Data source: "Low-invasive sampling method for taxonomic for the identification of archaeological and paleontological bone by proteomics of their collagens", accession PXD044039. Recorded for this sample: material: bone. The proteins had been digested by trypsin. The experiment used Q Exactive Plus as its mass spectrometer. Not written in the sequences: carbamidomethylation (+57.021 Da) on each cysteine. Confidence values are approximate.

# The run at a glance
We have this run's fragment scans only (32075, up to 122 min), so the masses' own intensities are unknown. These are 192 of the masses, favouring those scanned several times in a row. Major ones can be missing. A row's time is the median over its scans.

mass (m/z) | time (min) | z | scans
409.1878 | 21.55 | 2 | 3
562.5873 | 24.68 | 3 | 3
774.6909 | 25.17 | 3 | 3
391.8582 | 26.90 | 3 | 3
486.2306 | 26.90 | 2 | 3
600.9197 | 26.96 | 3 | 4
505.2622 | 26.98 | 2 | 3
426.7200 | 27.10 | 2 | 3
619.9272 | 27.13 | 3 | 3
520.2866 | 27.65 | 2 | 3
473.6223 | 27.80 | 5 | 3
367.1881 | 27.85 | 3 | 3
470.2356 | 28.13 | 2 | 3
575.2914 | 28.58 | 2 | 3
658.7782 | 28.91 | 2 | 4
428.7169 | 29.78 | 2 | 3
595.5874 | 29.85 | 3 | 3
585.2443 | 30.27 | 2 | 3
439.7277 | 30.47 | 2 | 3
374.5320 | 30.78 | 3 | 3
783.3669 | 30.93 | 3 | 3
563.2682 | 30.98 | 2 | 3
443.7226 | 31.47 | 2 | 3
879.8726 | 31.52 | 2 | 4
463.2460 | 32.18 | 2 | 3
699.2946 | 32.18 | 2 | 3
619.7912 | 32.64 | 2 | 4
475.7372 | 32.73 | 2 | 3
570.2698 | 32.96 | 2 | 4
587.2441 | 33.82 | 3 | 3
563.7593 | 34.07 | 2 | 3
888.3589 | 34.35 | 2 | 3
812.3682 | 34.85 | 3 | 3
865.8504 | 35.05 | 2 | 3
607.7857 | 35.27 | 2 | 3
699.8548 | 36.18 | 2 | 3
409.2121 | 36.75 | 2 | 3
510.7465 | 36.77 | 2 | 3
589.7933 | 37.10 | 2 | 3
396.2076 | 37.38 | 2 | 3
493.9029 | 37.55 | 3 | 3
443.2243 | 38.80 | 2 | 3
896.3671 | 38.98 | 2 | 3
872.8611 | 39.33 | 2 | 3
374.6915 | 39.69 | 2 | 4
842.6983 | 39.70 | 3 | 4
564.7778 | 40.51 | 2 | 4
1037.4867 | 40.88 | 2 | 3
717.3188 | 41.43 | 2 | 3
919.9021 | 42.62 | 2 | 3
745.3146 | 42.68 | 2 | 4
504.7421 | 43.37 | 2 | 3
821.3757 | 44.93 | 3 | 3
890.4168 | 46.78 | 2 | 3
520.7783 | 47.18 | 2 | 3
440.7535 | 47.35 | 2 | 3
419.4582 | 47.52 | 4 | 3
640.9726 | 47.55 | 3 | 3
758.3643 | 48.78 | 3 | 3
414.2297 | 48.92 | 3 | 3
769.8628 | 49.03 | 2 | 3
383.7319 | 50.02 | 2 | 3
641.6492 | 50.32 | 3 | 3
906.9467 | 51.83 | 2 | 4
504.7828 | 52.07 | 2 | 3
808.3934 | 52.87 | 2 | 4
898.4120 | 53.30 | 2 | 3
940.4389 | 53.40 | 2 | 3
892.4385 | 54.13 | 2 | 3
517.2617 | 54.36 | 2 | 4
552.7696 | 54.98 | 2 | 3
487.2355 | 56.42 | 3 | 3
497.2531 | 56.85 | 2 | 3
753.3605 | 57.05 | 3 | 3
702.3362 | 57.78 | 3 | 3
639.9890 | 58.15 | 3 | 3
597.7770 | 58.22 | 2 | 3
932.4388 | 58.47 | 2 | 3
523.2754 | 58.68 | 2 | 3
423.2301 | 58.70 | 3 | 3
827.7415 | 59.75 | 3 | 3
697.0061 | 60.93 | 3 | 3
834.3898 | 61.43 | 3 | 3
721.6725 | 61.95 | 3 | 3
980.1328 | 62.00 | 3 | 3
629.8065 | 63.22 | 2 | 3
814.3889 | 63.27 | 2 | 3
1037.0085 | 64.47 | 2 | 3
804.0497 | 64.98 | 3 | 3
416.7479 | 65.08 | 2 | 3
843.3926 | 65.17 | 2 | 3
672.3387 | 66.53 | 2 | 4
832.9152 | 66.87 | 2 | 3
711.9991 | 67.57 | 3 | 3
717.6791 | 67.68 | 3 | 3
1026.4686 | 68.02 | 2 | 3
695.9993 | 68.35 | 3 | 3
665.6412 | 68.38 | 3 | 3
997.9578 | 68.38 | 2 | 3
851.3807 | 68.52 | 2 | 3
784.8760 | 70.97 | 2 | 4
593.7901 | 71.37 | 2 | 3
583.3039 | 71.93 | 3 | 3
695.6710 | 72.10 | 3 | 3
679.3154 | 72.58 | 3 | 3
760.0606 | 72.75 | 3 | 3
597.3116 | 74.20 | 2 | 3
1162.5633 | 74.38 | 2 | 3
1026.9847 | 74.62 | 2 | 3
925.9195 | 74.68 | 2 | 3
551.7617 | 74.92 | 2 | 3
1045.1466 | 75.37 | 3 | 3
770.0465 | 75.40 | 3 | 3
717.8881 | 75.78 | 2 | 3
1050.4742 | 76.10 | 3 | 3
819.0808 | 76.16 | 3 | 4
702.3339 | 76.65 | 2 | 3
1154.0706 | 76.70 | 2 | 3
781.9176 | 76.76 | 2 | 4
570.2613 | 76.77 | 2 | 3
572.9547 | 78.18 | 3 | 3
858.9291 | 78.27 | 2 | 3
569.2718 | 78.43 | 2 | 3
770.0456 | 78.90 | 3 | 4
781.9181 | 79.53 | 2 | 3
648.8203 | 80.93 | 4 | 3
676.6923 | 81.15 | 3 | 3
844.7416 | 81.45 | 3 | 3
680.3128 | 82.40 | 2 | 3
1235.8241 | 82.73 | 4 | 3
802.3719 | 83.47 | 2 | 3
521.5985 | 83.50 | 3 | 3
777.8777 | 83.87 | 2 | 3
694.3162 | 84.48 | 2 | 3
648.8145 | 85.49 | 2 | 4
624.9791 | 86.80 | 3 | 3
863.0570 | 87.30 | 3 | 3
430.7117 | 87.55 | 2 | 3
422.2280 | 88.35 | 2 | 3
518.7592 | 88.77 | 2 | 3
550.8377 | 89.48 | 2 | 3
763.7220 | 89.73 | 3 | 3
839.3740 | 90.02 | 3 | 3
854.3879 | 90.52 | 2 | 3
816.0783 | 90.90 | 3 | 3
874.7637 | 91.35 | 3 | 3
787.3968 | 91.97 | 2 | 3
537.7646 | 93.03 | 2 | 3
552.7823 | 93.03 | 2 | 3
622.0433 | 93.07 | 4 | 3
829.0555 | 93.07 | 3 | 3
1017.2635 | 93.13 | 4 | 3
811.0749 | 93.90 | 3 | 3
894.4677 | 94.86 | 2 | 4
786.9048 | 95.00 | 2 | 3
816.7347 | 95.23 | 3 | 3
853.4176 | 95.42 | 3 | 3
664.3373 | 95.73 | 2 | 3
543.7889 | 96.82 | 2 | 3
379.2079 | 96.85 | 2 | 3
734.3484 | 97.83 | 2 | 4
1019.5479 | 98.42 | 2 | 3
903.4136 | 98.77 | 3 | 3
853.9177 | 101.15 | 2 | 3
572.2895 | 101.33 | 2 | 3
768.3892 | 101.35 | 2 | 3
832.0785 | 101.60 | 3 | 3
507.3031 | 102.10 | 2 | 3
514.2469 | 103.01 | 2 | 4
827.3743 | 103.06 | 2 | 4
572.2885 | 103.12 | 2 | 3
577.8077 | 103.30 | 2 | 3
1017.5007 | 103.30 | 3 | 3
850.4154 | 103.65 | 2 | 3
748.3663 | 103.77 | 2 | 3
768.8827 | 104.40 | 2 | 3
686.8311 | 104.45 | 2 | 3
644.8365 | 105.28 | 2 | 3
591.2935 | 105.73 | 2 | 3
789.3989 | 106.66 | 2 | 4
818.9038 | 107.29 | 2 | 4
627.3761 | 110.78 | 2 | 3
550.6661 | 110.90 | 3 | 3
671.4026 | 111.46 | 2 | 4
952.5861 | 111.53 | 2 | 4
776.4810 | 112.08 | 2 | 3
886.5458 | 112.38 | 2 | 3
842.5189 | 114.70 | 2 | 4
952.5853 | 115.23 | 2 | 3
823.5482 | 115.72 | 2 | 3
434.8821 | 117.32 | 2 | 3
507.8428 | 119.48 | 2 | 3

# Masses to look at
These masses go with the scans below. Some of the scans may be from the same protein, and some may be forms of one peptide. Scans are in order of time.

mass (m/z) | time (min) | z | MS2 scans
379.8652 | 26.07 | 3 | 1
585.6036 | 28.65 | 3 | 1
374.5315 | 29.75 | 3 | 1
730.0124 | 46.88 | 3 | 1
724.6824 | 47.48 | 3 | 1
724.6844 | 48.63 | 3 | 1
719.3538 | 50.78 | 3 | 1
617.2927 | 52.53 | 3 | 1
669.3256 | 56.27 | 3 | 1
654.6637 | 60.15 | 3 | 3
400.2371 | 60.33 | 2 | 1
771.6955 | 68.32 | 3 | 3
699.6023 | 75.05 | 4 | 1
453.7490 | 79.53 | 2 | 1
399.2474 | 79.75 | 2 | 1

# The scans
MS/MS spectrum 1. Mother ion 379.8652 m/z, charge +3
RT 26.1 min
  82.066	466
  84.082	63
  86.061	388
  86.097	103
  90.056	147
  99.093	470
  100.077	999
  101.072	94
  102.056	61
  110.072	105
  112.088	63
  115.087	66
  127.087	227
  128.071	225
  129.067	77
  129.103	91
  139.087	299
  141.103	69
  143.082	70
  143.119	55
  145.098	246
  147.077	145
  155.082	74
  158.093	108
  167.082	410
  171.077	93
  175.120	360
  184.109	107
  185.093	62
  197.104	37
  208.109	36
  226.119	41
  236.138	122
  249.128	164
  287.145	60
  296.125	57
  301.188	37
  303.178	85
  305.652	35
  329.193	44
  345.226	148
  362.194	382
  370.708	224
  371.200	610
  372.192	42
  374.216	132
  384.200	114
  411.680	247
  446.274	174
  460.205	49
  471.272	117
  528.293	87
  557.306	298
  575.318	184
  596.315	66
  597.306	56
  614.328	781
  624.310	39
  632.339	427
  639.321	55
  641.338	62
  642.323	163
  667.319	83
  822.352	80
Putative peptide: GRP(ox)GP(ox)P(ox)GPAGAR (prob. 40%)
Annotated peaks:
112.09,Imm-R-NH3
158.09,y1-NH3
175.12,y1
197.10,b2-NH3
236.14,y5++
249.13,b5++
303.18,y3
305.65,b6++
374.22,y4
384.20,b4
471.27,y5
528.29,y6
624.31,y7-NH3
639.32,a7
641.34,y7
667.32,b7

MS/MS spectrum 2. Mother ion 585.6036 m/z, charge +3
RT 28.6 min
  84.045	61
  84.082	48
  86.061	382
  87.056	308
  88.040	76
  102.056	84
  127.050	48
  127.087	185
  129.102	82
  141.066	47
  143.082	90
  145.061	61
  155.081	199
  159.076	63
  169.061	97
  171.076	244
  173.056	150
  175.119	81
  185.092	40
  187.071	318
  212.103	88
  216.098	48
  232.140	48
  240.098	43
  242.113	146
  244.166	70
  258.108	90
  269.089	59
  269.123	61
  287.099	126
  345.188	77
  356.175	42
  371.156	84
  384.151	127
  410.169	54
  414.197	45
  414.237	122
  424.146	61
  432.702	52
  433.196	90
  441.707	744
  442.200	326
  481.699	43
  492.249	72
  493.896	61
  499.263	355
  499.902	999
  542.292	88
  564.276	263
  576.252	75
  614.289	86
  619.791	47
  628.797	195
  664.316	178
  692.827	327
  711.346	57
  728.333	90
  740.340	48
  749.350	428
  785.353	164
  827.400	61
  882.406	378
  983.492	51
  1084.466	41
Putative peptide: EGAP(ox)GAEGSP(ox)GRDGAP(ox)GPK (prob. 75%)
Annotated peaks:
84.05,Imm-E-H2O
84.08,Imm-K-NH3
88.04,Imm-D
102.06,a1
129.10,y1-H2O
159.08,a2
169.06,b2-H2O
187.07,b2
240.10,b3-H2O
242.11,GAP(ox) internal
244.17,y2
258.11,b3
371.16,b4
410.17,b5-H2O
414.24,y4
492.25,y10++
499.90,y16+++
542.29,y6
564.28,y12++
619.79,y13-H2O++
628.80,y13++
664.32,y14++
692.83,y15++
740.34,y16-H2O++
749.35,y16++
983.49,y10

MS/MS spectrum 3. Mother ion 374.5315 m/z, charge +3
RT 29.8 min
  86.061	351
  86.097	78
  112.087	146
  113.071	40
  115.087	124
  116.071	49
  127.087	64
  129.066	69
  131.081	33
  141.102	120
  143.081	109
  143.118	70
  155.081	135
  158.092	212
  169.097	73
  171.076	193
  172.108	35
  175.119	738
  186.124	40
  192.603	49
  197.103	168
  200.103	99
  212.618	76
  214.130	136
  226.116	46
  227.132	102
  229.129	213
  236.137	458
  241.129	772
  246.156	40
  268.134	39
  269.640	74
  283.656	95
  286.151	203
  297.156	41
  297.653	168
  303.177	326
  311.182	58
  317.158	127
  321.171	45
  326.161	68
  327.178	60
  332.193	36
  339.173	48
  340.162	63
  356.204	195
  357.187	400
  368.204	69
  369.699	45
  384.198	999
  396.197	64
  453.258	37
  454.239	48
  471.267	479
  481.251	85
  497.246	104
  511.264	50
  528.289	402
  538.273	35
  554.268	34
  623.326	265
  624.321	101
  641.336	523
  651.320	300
Putative peptide: GRP(ox)GPP(ox)GPAGAR (prob. 75%)
Annotated peaks:
112.09,Imm-R-NH3
127.09,GP-CO internal
129.07,AG internal
141.10,PA-CO internal
143.08,P(ox)G-CO internal
155.08,GP internal
158.09,y1-NH3
169.10,PA internal
171.08,P(ox)G internal
175.12,y1
192.60,b4++
197.10,b2-NH3
200.10,AGA internal
214.13,b2
226.12,GPA internal
229.13,y2-NH3
236.14,y5++
241.13,b5++
246.16,y2
286.15,y3-NH3
297.16,PAGA internal
297.65,b6++
303.18,y3
317.16,b7-H2O++
321.17,y7++
326.16,b7++
327.18,b3
356.20,y4-H2O
357.19,y4-NH3
369.70,y8++
384.20,b4
453.26,a5
454.24,y5-NH3
471.27,y5
481.25,b5
511.26,y6-NH3
528.29,y6
623.33,a7
641.34,y7
651.32,b7

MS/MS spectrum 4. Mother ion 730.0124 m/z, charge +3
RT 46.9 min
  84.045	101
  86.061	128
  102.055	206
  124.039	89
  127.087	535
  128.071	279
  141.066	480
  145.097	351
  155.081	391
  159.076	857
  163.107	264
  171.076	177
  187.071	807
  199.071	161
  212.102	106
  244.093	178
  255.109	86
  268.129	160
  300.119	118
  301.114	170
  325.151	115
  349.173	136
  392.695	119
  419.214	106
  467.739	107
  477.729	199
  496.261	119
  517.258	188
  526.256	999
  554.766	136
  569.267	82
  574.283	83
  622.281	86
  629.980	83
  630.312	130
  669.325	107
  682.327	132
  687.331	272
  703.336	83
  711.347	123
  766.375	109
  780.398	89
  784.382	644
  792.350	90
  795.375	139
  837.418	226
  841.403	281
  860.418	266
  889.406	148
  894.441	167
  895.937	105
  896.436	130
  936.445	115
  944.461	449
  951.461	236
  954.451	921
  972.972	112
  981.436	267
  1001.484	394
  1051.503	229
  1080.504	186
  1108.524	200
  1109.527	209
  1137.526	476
Putative peptide: unidentified

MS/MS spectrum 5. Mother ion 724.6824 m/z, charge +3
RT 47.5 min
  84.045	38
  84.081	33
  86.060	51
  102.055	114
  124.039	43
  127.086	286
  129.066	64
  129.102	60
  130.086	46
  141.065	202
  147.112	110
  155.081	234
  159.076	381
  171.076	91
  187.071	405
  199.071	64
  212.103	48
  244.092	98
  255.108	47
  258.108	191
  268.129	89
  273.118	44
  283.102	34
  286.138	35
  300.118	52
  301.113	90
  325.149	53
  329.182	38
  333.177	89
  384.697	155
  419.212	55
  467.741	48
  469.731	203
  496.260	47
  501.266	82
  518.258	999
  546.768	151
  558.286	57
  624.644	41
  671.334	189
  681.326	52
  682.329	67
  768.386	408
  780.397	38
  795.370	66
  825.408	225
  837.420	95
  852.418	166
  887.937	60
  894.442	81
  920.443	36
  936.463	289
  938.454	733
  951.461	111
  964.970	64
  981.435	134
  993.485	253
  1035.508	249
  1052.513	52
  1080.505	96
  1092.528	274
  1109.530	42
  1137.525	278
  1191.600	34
Putative peptide: GETGPAGRPGEAGPP(ox)GPP(ox)GPAGEK (prob. 40%)
Annotated peaks:
84.05,Imm-E-H2O
84.08,Imm-K-NH3
102.06,Imm-E
127.09,GP-CO internal
129.07,AG internal
129.10,y1-H2O
130.09,y1-NH3
147.11,y1
155.08,GP internal
159.08,a2
171.08,P(ox)G internal
187.07,b2
258.11,GEA internal
268.13,GPP(ox) internal
325.15,GPP(ox)G internal
333.18,y3
384.70,y8++
469.73,y10++
501.27,y5
518.26,y11++
546.77,y12++
558.29,y6
671.33,y7
768.39,y8
825.41,y9
938.45,y10
993.49,y22++
1035.51,y11
1052.51,a12
1080.51,b12
1092.53,y12
1109.53,a13
1137.53,b13

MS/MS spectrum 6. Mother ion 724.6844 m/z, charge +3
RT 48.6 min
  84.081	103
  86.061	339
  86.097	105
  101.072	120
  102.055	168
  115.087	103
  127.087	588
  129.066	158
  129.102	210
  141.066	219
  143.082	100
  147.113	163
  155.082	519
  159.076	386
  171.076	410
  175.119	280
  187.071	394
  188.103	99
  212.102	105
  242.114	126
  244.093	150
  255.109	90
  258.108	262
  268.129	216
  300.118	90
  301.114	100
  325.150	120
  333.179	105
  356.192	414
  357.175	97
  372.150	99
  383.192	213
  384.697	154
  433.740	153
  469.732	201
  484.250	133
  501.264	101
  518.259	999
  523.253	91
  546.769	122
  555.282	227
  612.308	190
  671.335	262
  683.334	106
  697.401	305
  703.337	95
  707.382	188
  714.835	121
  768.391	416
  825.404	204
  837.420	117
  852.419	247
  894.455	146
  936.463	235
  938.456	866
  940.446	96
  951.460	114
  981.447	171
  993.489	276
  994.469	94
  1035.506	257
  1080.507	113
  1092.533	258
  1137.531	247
Putative peptide: GETGPAGRPGEAGPP(ox)GPP(ox)GPAGEK (prob. 40%)
Annotated peaks:
84.08,Imm-K-NH3
101.07,AG-CO internal
102.06,Imm-E
127.09,GP-CO internal
129.07,AG internal
129.10,y1-H2O
143.08,P(ox)G-CO internal
147.11,y1
155.08,GP internal
159.08,a2
171.08,P(ox)G internal
187.07,b2
258.11,GEA internal
268.13,GPP(ox) internal
325.15,GPP(ox)G internal
333.18,y3
384.70,y8++
469.73,y10++
501.26,y5
518.26,y11++
546.77,y12++
671.34,y7
714.84,y16-H2O++
768.39,y8
825.40,y9
938.46,y10
993.49,y22++
1035.51,y11
1080.51,b12
1092.53,y12
1137.53,b13

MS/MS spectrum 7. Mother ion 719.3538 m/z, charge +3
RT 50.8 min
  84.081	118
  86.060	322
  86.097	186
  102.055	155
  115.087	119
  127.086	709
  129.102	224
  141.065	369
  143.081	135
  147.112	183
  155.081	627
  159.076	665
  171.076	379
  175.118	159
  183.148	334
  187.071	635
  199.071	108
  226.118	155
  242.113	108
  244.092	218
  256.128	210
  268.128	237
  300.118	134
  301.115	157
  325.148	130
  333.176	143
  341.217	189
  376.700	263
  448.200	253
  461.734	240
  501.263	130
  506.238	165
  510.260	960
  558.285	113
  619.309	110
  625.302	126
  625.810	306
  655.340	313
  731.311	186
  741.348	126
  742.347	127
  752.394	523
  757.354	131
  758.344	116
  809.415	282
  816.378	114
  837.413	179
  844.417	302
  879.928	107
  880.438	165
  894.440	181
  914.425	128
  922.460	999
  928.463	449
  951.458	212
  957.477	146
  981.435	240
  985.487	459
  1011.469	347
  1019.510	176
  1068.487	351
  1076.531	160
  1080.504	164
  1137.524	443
Putative peptide: GETGPAGRPGEAGPP(ox)GPPGPAGEK (prob. 90%)
Annotated peaks:
84.08,Imm-K-NH3
102.06,Imm-E
127.09,GP-CO internal
129.10,y1-H2O
143.08,P(ox)G-CO internal
147.11,y1
155.08,GP internal
159.08,a2
171.08,P(ox)G internal
187.07,b2
226.12,GPA internal
256.13,TGP internal
268.13,GPP(ox) internal
325.15,GPP(ox)G internal
333.18,y3
376.70,y8++
461.73,y10++
501.26,y5
510.26,y11++
558.29,y6
655.34,y7
742.35,b17-H2O++
752.39,y8
809.42,y9
922.46,y10
985.49,y22++
1019.51,y11
1076.53,y12
1080.50,b12
1137.52,b13

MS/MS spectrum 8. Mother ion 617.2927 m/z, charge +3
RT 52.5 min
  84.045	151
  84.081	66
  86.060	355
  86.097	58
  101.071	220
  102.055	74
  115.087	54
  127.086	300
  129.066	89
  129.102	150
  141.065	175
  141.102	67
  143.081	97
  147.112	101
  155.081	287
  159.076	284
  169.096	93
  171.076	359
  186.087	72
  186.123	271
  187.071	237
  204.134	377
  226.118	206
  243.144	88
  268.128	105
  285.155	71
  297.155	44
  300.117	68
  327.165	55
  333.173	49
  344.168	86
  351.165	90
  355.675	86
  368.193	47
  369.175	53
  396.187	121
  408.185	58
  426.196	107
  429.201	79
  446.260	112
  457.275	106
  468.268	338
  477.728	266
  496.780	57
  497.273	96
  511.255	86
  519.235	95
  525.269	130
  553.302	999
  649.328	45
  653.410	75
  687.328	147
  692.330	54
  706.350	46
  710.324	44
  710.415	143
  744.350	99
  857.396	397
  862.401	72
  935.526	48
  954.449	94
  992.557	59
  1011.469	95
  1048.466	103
Putative peptide: GEP(ox)GPTGVQGPP(ox)GPAGEEGK (prob. 75%)
Annotated peaks:
84.05,Imm-E-H2O
84.08,Imm-K-NH3
101.07,Imm-Q
102.06,Imm-E
129.10,y1-H2O
147.11,y1
159.08,a2
186.12,y2-H2O
187.07,b2
204.13,y2
226.12,GPA internal
268.13,P(ox)GP internal
285.16,GVQ internal
300.12,b3
333.17,y3
344.17,y7++
369.18,P(ox)GPT internal
396.19,QGPP(ox) internal
426.20,P(ox)GPTG internal
429.20,y9++
477.73,y10++
519.24,y5
687.33,y7
744.35,y8
857.40,y9
954.45,y10
1011.47,y11

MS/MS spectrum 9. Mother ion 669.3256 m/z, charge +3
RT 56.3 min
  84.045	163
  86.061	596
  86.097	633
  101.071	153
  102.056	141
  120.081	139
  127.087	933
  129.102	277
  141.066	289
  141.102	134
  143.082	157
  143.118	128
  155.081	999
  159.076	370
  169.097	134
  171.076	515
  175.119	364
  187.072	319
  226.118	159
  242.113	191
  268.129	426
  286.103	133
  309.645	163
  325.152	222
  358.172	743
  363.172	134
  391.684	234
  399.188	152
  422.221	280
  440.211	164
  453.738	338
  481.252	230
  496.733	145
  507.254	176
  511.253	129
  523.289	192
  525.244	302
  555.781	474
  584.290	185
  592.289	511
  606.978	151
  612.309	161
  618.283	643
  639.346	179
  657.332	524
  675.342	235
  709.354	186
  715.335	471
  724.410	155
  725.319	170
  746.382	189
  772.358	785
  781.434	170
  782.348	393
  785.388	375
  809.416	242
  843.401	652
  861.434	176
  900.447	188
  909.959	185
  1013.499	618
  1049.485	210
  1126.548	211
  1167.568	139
Putative peptide: GEP(ox)GPTGVQGPP(ox)GPAGEEGKR (prob. 35%)
Annotated peaks:
84.05,Imm-E-H2O
101.07,Imm-Q
102.06,Imm-E
159.08,a2
175.12,y1
187.07,b2
226.12,GPA internal
268.13,P(ox)GP internal
325.15,GPP(ox)G internal
422.22,y8++
507.25,y10++
555.78,y11++
584.29,y12++
657.33,y6-H2O
675.34,y6
746.38,y7
900.45,y9
1013.50,y10
1167.57,y12

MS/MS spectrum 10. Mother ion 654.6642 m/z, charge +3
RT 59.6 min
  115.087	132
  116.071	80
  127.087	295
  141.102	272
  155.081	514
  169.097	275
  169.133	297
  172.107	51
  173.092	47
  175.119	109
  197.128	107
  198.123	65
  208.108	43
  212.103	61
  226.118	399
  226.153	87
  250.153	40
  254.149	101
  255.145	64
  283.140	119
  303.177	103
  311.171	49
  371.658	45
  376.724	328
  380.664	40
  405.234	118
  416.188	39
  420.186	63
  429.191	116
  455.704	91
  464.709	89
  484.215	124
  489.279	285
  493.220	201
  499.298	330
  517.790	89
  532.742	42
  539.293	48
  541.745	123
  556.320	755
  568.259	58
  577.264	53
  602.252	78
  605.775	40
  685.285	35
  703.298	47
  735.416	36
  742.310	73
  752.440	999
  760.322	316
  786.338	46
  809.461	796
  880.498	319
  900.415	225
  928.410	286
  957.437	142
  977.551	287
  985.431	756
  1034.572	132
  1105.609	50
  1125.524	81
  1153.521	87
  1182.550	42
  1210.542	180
Putative peptide: SGDRGETGPAGPAGPVGPVGAR (prob. 99%)
Annotated peaks:
127.09,GP-CO internal
141.10,PA-CO internal
155.08,GP internal
169.10,PA internal
169.13,PV-CO internal
175.12,y1
197.13,PV internal
226.12,GPA internal
250.15,y5++
254.15,GPV internal
283.14,GPAG internal
303.18,y3
311.17,GPVG internal
371.66,b8-H2O++
376.72,y8++
380.66,b8++
405.23,y9++
416.19,b4
420.19,b9-H2O++
429.19,b9++
455.70,b10-H2O++
464.71,b10++
484.22,b11-H2O++
489.28,y11++
493.22,b11++
499.30,y5
517.79,y12++
532.74,b12-H2O++
539.29,y6-NH3
541.75,b12++
556.32,y6
568.26,b13-H2O++
577.26,b13++
602.25,b6
605.78,b14++
685.29,b7-H2O
703.30,b7
735.42,y8-NH3
742.31,b8-H2O
752.44,y8
760.32,b8
809.46,y9
880.50,y10
900.42,a10
928.41,b10
957.44,a11
977.55,y11
985.43,b11
1034.57,y12
1105.61,y13
1125.52,a13
1153.52,b13
1182.55,a14
1210.54,b14

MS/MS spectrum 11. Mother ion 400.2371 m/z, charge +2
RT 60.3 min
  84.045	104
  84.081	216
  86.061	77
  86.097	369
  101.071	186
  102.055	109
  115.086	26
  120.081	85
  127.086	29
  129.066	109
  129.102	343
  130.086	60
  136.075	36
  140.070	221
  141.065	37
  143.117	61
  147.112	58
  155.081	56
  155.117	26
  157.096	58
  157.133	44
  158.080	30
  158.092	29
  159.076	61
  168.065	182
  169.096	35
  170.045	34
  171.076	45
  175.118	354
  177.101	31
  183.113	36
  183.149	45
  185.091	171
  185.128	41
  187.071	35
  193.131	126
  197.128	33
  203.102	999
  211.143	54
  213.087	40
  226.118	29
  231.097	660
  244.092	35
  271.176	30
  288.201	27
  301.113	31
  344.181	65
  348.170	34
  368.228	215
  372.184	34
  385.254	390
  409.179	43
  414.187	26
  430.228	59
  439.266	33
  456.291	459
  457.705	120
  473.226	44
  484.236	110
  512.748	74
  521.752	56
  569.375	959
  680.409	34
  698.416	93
Putative peptide: TELAPLR (prob. 99%)
Annotated peaks:
84.05,Imm-E-H2O
86.10,Imm-L/I
102.06,Imm-E
157.13,LA-CO internal
158.09,y1-NH3
169.10,AP internal
175.12,y1
183.15,PL-CO internal
185.13,LA internal
203.10,a2
211.14,PL internal
213.09,b2-H2O
231.10,b2
271.18,y2-NH3
288.20,y2
344.18,b3
368.23,y3-NH3
385.25,y3
439.27,y4-NH3
456.29,y4
569.38,y5
680.41,y6-H2O
698.42,y6

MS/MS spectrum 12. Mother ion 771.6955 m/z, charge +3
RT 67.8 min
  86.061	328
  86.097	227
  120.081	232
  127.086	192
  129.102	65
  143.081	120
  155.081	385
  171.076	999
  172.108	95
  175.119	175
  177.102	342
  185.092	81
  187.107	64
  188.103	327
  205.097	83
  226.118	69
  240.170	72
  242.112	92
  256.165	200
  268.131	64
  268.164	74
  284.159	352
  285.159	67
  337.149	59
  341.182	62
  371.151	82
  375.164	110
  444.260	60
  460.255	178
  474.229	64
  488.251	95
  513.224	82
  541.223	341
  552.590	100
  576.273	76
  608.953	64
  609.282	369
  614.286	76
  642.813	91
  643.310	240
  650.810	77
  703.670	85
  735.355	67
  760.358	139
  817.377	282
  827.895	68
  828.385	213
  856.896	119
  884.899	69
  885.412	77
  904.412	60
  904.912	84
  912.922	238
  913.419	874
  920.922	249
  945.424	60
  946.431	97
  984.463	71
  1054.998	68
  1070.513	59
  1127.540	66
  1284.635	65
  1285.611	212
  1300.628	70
Putative peptide: GFP(ox)GLP(ox)GPSGEP(ox)GKQGP(ox)SGPSGER (prob. 20%) or GFP(ox)GLP(ox)GPSGEP(ox)GKQGPSGP(ox)SGER (prob. 15%)
Annotated peaks, assuming the first:
86.10,Imm-L/I
120.08,Imm-F
175.12,y1
177.10,a2
205.10,b2
242.11,GPS internal
268.13,P(ox)GP internal
284.16,P(ox)GL internal
341.18,GLP(ox)G internal
375.16,b4
460.26,a5
488.25,b5
541.22,P(ox)GPSGE internal
643.31,y13++
703.67,y22+++
828.39,y17++
856.90,y18++
904.41,y19-H2O++
904.91,y19-NH3++
913.42,y19++
1055.00,y22++
1285.61,y13

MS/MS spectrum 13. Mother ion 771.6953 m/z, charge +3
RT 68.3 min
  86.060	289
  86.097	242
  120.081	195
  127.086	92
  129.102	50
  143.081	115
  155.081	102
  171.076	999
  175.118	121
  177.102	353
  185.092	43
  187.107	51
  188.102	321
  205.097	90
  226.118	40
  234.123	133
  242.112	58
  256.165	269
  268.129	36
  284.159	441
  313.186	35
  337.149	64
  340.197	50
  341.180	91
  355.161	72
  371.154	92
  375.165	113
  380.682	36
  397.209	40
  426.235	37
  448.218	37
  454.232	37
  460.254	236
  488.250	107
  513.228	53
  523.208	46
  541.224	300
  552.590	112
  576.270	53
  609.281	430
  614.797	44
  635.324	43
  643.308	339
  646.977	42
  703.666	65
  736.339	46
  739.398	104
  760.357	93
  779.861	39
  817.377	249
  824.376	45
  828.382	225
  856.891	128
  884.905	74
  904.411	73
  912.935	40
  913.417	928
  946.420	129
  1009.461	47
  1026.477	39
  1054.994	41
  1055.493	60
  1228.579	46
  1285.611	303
Putative peptide: GFP(ox)GLP(ox)GPSGEP(ox)GKQGP(ox)SGPSGER (prob. 25%) or GFP(ox)GLP(ox)GPSGEP(ox)GKQGPSGP(ox)SGER (prob. 10%)
Annotated peaks, assuming the first:
86.10,Imm-L/I
120.08,Imm-F
175.12,y1
177.10,a2
205.10,b2
242.11,GPS internal
268.13,P(ox)GP internal
284.16,P(ox)GL internal
341.18,GLP(ox)G internal
355.16,P(ox)GPS internal
371.15,PSGE internal
375.17,b4
397.21,P(ox)GLP(ox) internal
448.22,y4
454.23,P(ox)GLP(ox)G internal
460.25,a5
488.25,b5
541.22,P(ox)GPSGE internal
643.31,y13++
703.67,y22+++
736.34,y15++
779.86,y16++
828.38,y17++
856.89,y18++
884.91,b19++
904.41,y19-H2O++
913.42,y19++
1054.99,y22++
1055.49,y22++ 13C
1285.61,y13

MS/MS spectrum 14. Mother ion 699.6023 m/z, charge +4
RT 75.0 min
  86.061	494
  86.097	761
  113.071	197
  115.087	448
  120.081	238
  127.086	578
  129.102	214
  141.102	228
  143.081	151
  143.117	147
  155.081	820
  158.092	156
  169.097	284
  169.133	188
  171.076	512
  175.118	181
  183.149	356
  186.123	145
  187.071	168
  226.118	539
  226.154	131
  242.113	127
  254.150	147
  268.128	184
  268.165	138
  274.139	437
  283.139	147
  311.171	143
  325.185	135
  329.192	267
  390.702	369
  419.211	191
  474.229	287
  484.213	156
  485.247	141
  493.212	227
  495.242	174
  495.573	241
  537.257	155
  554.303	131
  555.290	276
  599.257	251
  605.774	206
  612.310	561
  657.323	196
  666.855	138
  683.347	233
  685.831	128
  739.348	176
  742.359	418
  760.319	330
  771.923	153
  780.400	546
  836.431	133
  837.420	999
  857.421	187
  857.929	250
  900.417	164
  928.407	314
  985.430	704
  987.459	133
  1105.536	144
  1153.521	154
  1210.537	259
Putative peptide: SGDRGETGPAGPAGPVGP(ox)VGARGPAGPQGPR (prob. 25%) or SGDRGETGPAGPAGPVGPVGARGP(ox)AGPQGPR (prob. 5%)
Annotated peaks, assuming the first:
158.09,y1-NH3
175.12,y1
226.12,GPA internal
254.15,GPV internal
283.14,GPQ internal
311.17,GPVG internal
325.19,AGPV internal
329.19,y3
484.21,b11-H2O++
554.30,y5
605.77,b14++
666.86,y14++
760.32,b8
836.43,y9
900.42,a10
928.41,b10
985.43,b11
1153.52,b13
1210.54,b14

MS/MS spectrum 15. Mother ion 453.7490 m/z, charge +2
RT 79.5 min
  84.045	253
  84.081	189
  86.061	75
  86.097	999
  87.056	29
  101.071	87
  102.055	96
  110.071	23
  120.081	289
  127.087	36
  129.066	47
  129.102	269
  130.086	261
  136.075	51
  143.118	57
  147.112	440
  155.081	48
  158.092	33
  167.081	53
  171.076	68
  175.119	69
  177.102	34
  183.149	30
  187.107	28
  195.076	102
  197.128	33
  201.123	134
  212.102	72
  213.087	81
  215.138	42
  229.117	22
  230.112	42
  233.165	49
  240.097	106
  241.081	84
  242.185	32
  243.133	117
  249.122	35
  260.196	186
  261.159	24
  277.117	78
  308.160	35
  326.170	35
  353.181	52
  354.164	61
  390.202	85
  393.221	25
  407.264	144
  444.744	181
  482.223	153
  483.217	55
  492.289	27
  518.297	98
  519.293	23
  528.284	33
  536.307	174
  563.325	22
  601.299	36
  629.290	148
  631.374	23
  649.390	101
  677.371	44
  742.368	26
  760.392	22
Putative peptide: QEIEFLK (prob. 99%)
Annotated peaks:
84.05,Imm-E-H2O
84.08,Imm-K-NH3
86.10,Imm-L/I
101.07,a1
102.06,Imm-E
120.08,Imm-F
129.10,y1-H2O
130.09,y1-NH3
147.11,y1
215.14,EI-CO internal
230.11,a2
233.17,FL-CO internal
240.10,b2-H2O
241.08,b2-NH3
242.19,y2-H2O
243.13,EI internal
249.12,EF-CO internal
260.20,y2
261.16,FL internal
277.12,EF internal
353.18,b3-H2O
354.16,b3-NH3
390.20,IEF internal
407.26,y3
444.74,prec-H2O++
482.22,b4-H2O
518.30,y4-H2O
536.31,y4
629.29,b5-H2O
631.37,y5-H2O
649.39,y5
742.37,b6-H2O
760.39,b6

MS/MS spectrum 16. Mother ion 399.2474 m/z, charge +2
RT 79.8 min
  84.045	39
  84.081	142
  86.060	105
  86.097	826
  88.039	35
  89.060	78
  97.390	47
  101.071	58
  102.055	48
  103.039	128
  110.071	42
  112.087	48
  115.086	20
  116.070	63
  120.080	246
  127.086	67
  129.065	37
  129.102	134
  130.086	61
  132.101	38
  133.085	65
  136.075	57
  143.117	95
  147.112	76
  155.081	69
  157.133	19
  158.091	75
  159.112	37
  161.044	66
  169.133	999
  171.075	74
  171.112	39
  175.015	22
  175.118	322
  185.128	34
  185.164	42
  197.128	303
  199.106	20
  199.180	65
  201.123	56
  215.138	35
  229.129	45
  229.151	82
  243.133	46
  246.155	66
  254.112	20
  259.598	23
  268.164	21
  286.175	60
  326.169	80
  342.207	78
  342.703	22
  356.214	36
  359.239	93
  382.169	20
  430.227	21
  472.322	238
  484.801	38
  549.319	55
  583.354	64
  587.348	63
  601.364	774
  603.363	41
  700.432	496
Putative peptide: PVELLAR (prob. 99%)
Annotated peaks:
84.05,Imm-E-H2O
86.10,Imm-L/I
102.06,Imm-E
112.09,Imm-R-NH3
157.13,LA-CO internal
158.09,y1-NH3
169.13,a2
175.12,y1
185.13,LA internal
197.13,b2
215.14,EL-CO internal
229.13,y2-NH3
243.13,EL internal
246.16,y2
326.17,b3
356.21,ELL internal
359.24,y3
472.32,y4
583.35,y5-H2O
601.36,y5
700.43,y6

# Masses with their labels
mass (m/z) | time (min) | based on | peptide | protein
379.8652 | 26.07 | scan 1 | GRP(ox)GP(ox)P(ox)GPAGAR (only a guess) | COL1A1, if the peptide is right
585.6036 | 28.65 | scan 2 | EGAP(ox)GAEGSP(ox)GRDGAP(ox)GPK (uncertain) | COL1A1, if the peptide is right
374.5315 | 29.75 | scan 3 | GRP(ox)GPP(ox)GPAGAR (uncertain) | COL1A1, if the peptide is right
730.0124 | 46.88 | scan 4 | unknown | -
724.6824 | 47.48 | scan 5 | GETGPAGRPGEAGPP(ox)GPP(ox)GPAGEK (only a guess) | COL1A1, if the peptide is right
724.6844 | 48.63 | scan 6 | GETGPAGRPGEAGPP(ox)GPP(ox)GPAGEK (only a guess) | COL1A1, if the peptide is right
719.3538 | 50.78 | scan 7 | GETGPAGRPGEAGPP(ox)GPPGPAGEK | COL1A1
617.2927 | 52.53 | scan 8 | GEP(ox)GPTGVQGPP(ox)GPAGEEGK (uncertain) | COL1A1, if the peptide is right
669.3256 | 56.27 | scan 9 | GEP(ox)GPTGVQGPP(ox)GPAGEEGKR (only a guess) | COL1A1, if the peptide is right
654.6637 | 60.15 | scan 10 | SGDRGETGPAGPAGPVGPVGAR | COL1A1
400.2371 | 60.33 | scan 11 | TELAPLR | SPARC
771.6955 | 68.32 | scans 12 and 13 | GFP(ox)GLP(ox)GPSGEP(ox)GKQGP(ox)SGPSGER (only a guess) | COL1A1, if the peptide is right
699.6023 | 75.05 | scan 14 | SGDRGETGPAGPAGPVGP(ox)VGARGPAGPQGPR (only a guess) | COL1A1, if the peptide is right
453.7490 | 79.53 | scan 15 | QEIEFLK | KRT2 of Homo sapiens (or a close relative), a contaminant
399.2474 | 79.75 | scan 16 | PVELLAR | SPARC

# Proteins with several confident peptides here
- Scans 7 and 10: 2 peptides of Alpha1 chain of type I collagen (COL1A1, A0A1S7J210, Sus scrofa). These scans cover residues 913-936 and 1065-1086 of its 1466 residues. Scans 1, 2, 3, 5, 6, 8, 9, 12, 13 and 14 may belong here too.
- Scans 11 and 16: 2 peptides of SPARC (SPARC, P13213, Bos taurus). These scans cover residues 212-218 and 250-256 of its 303 residues.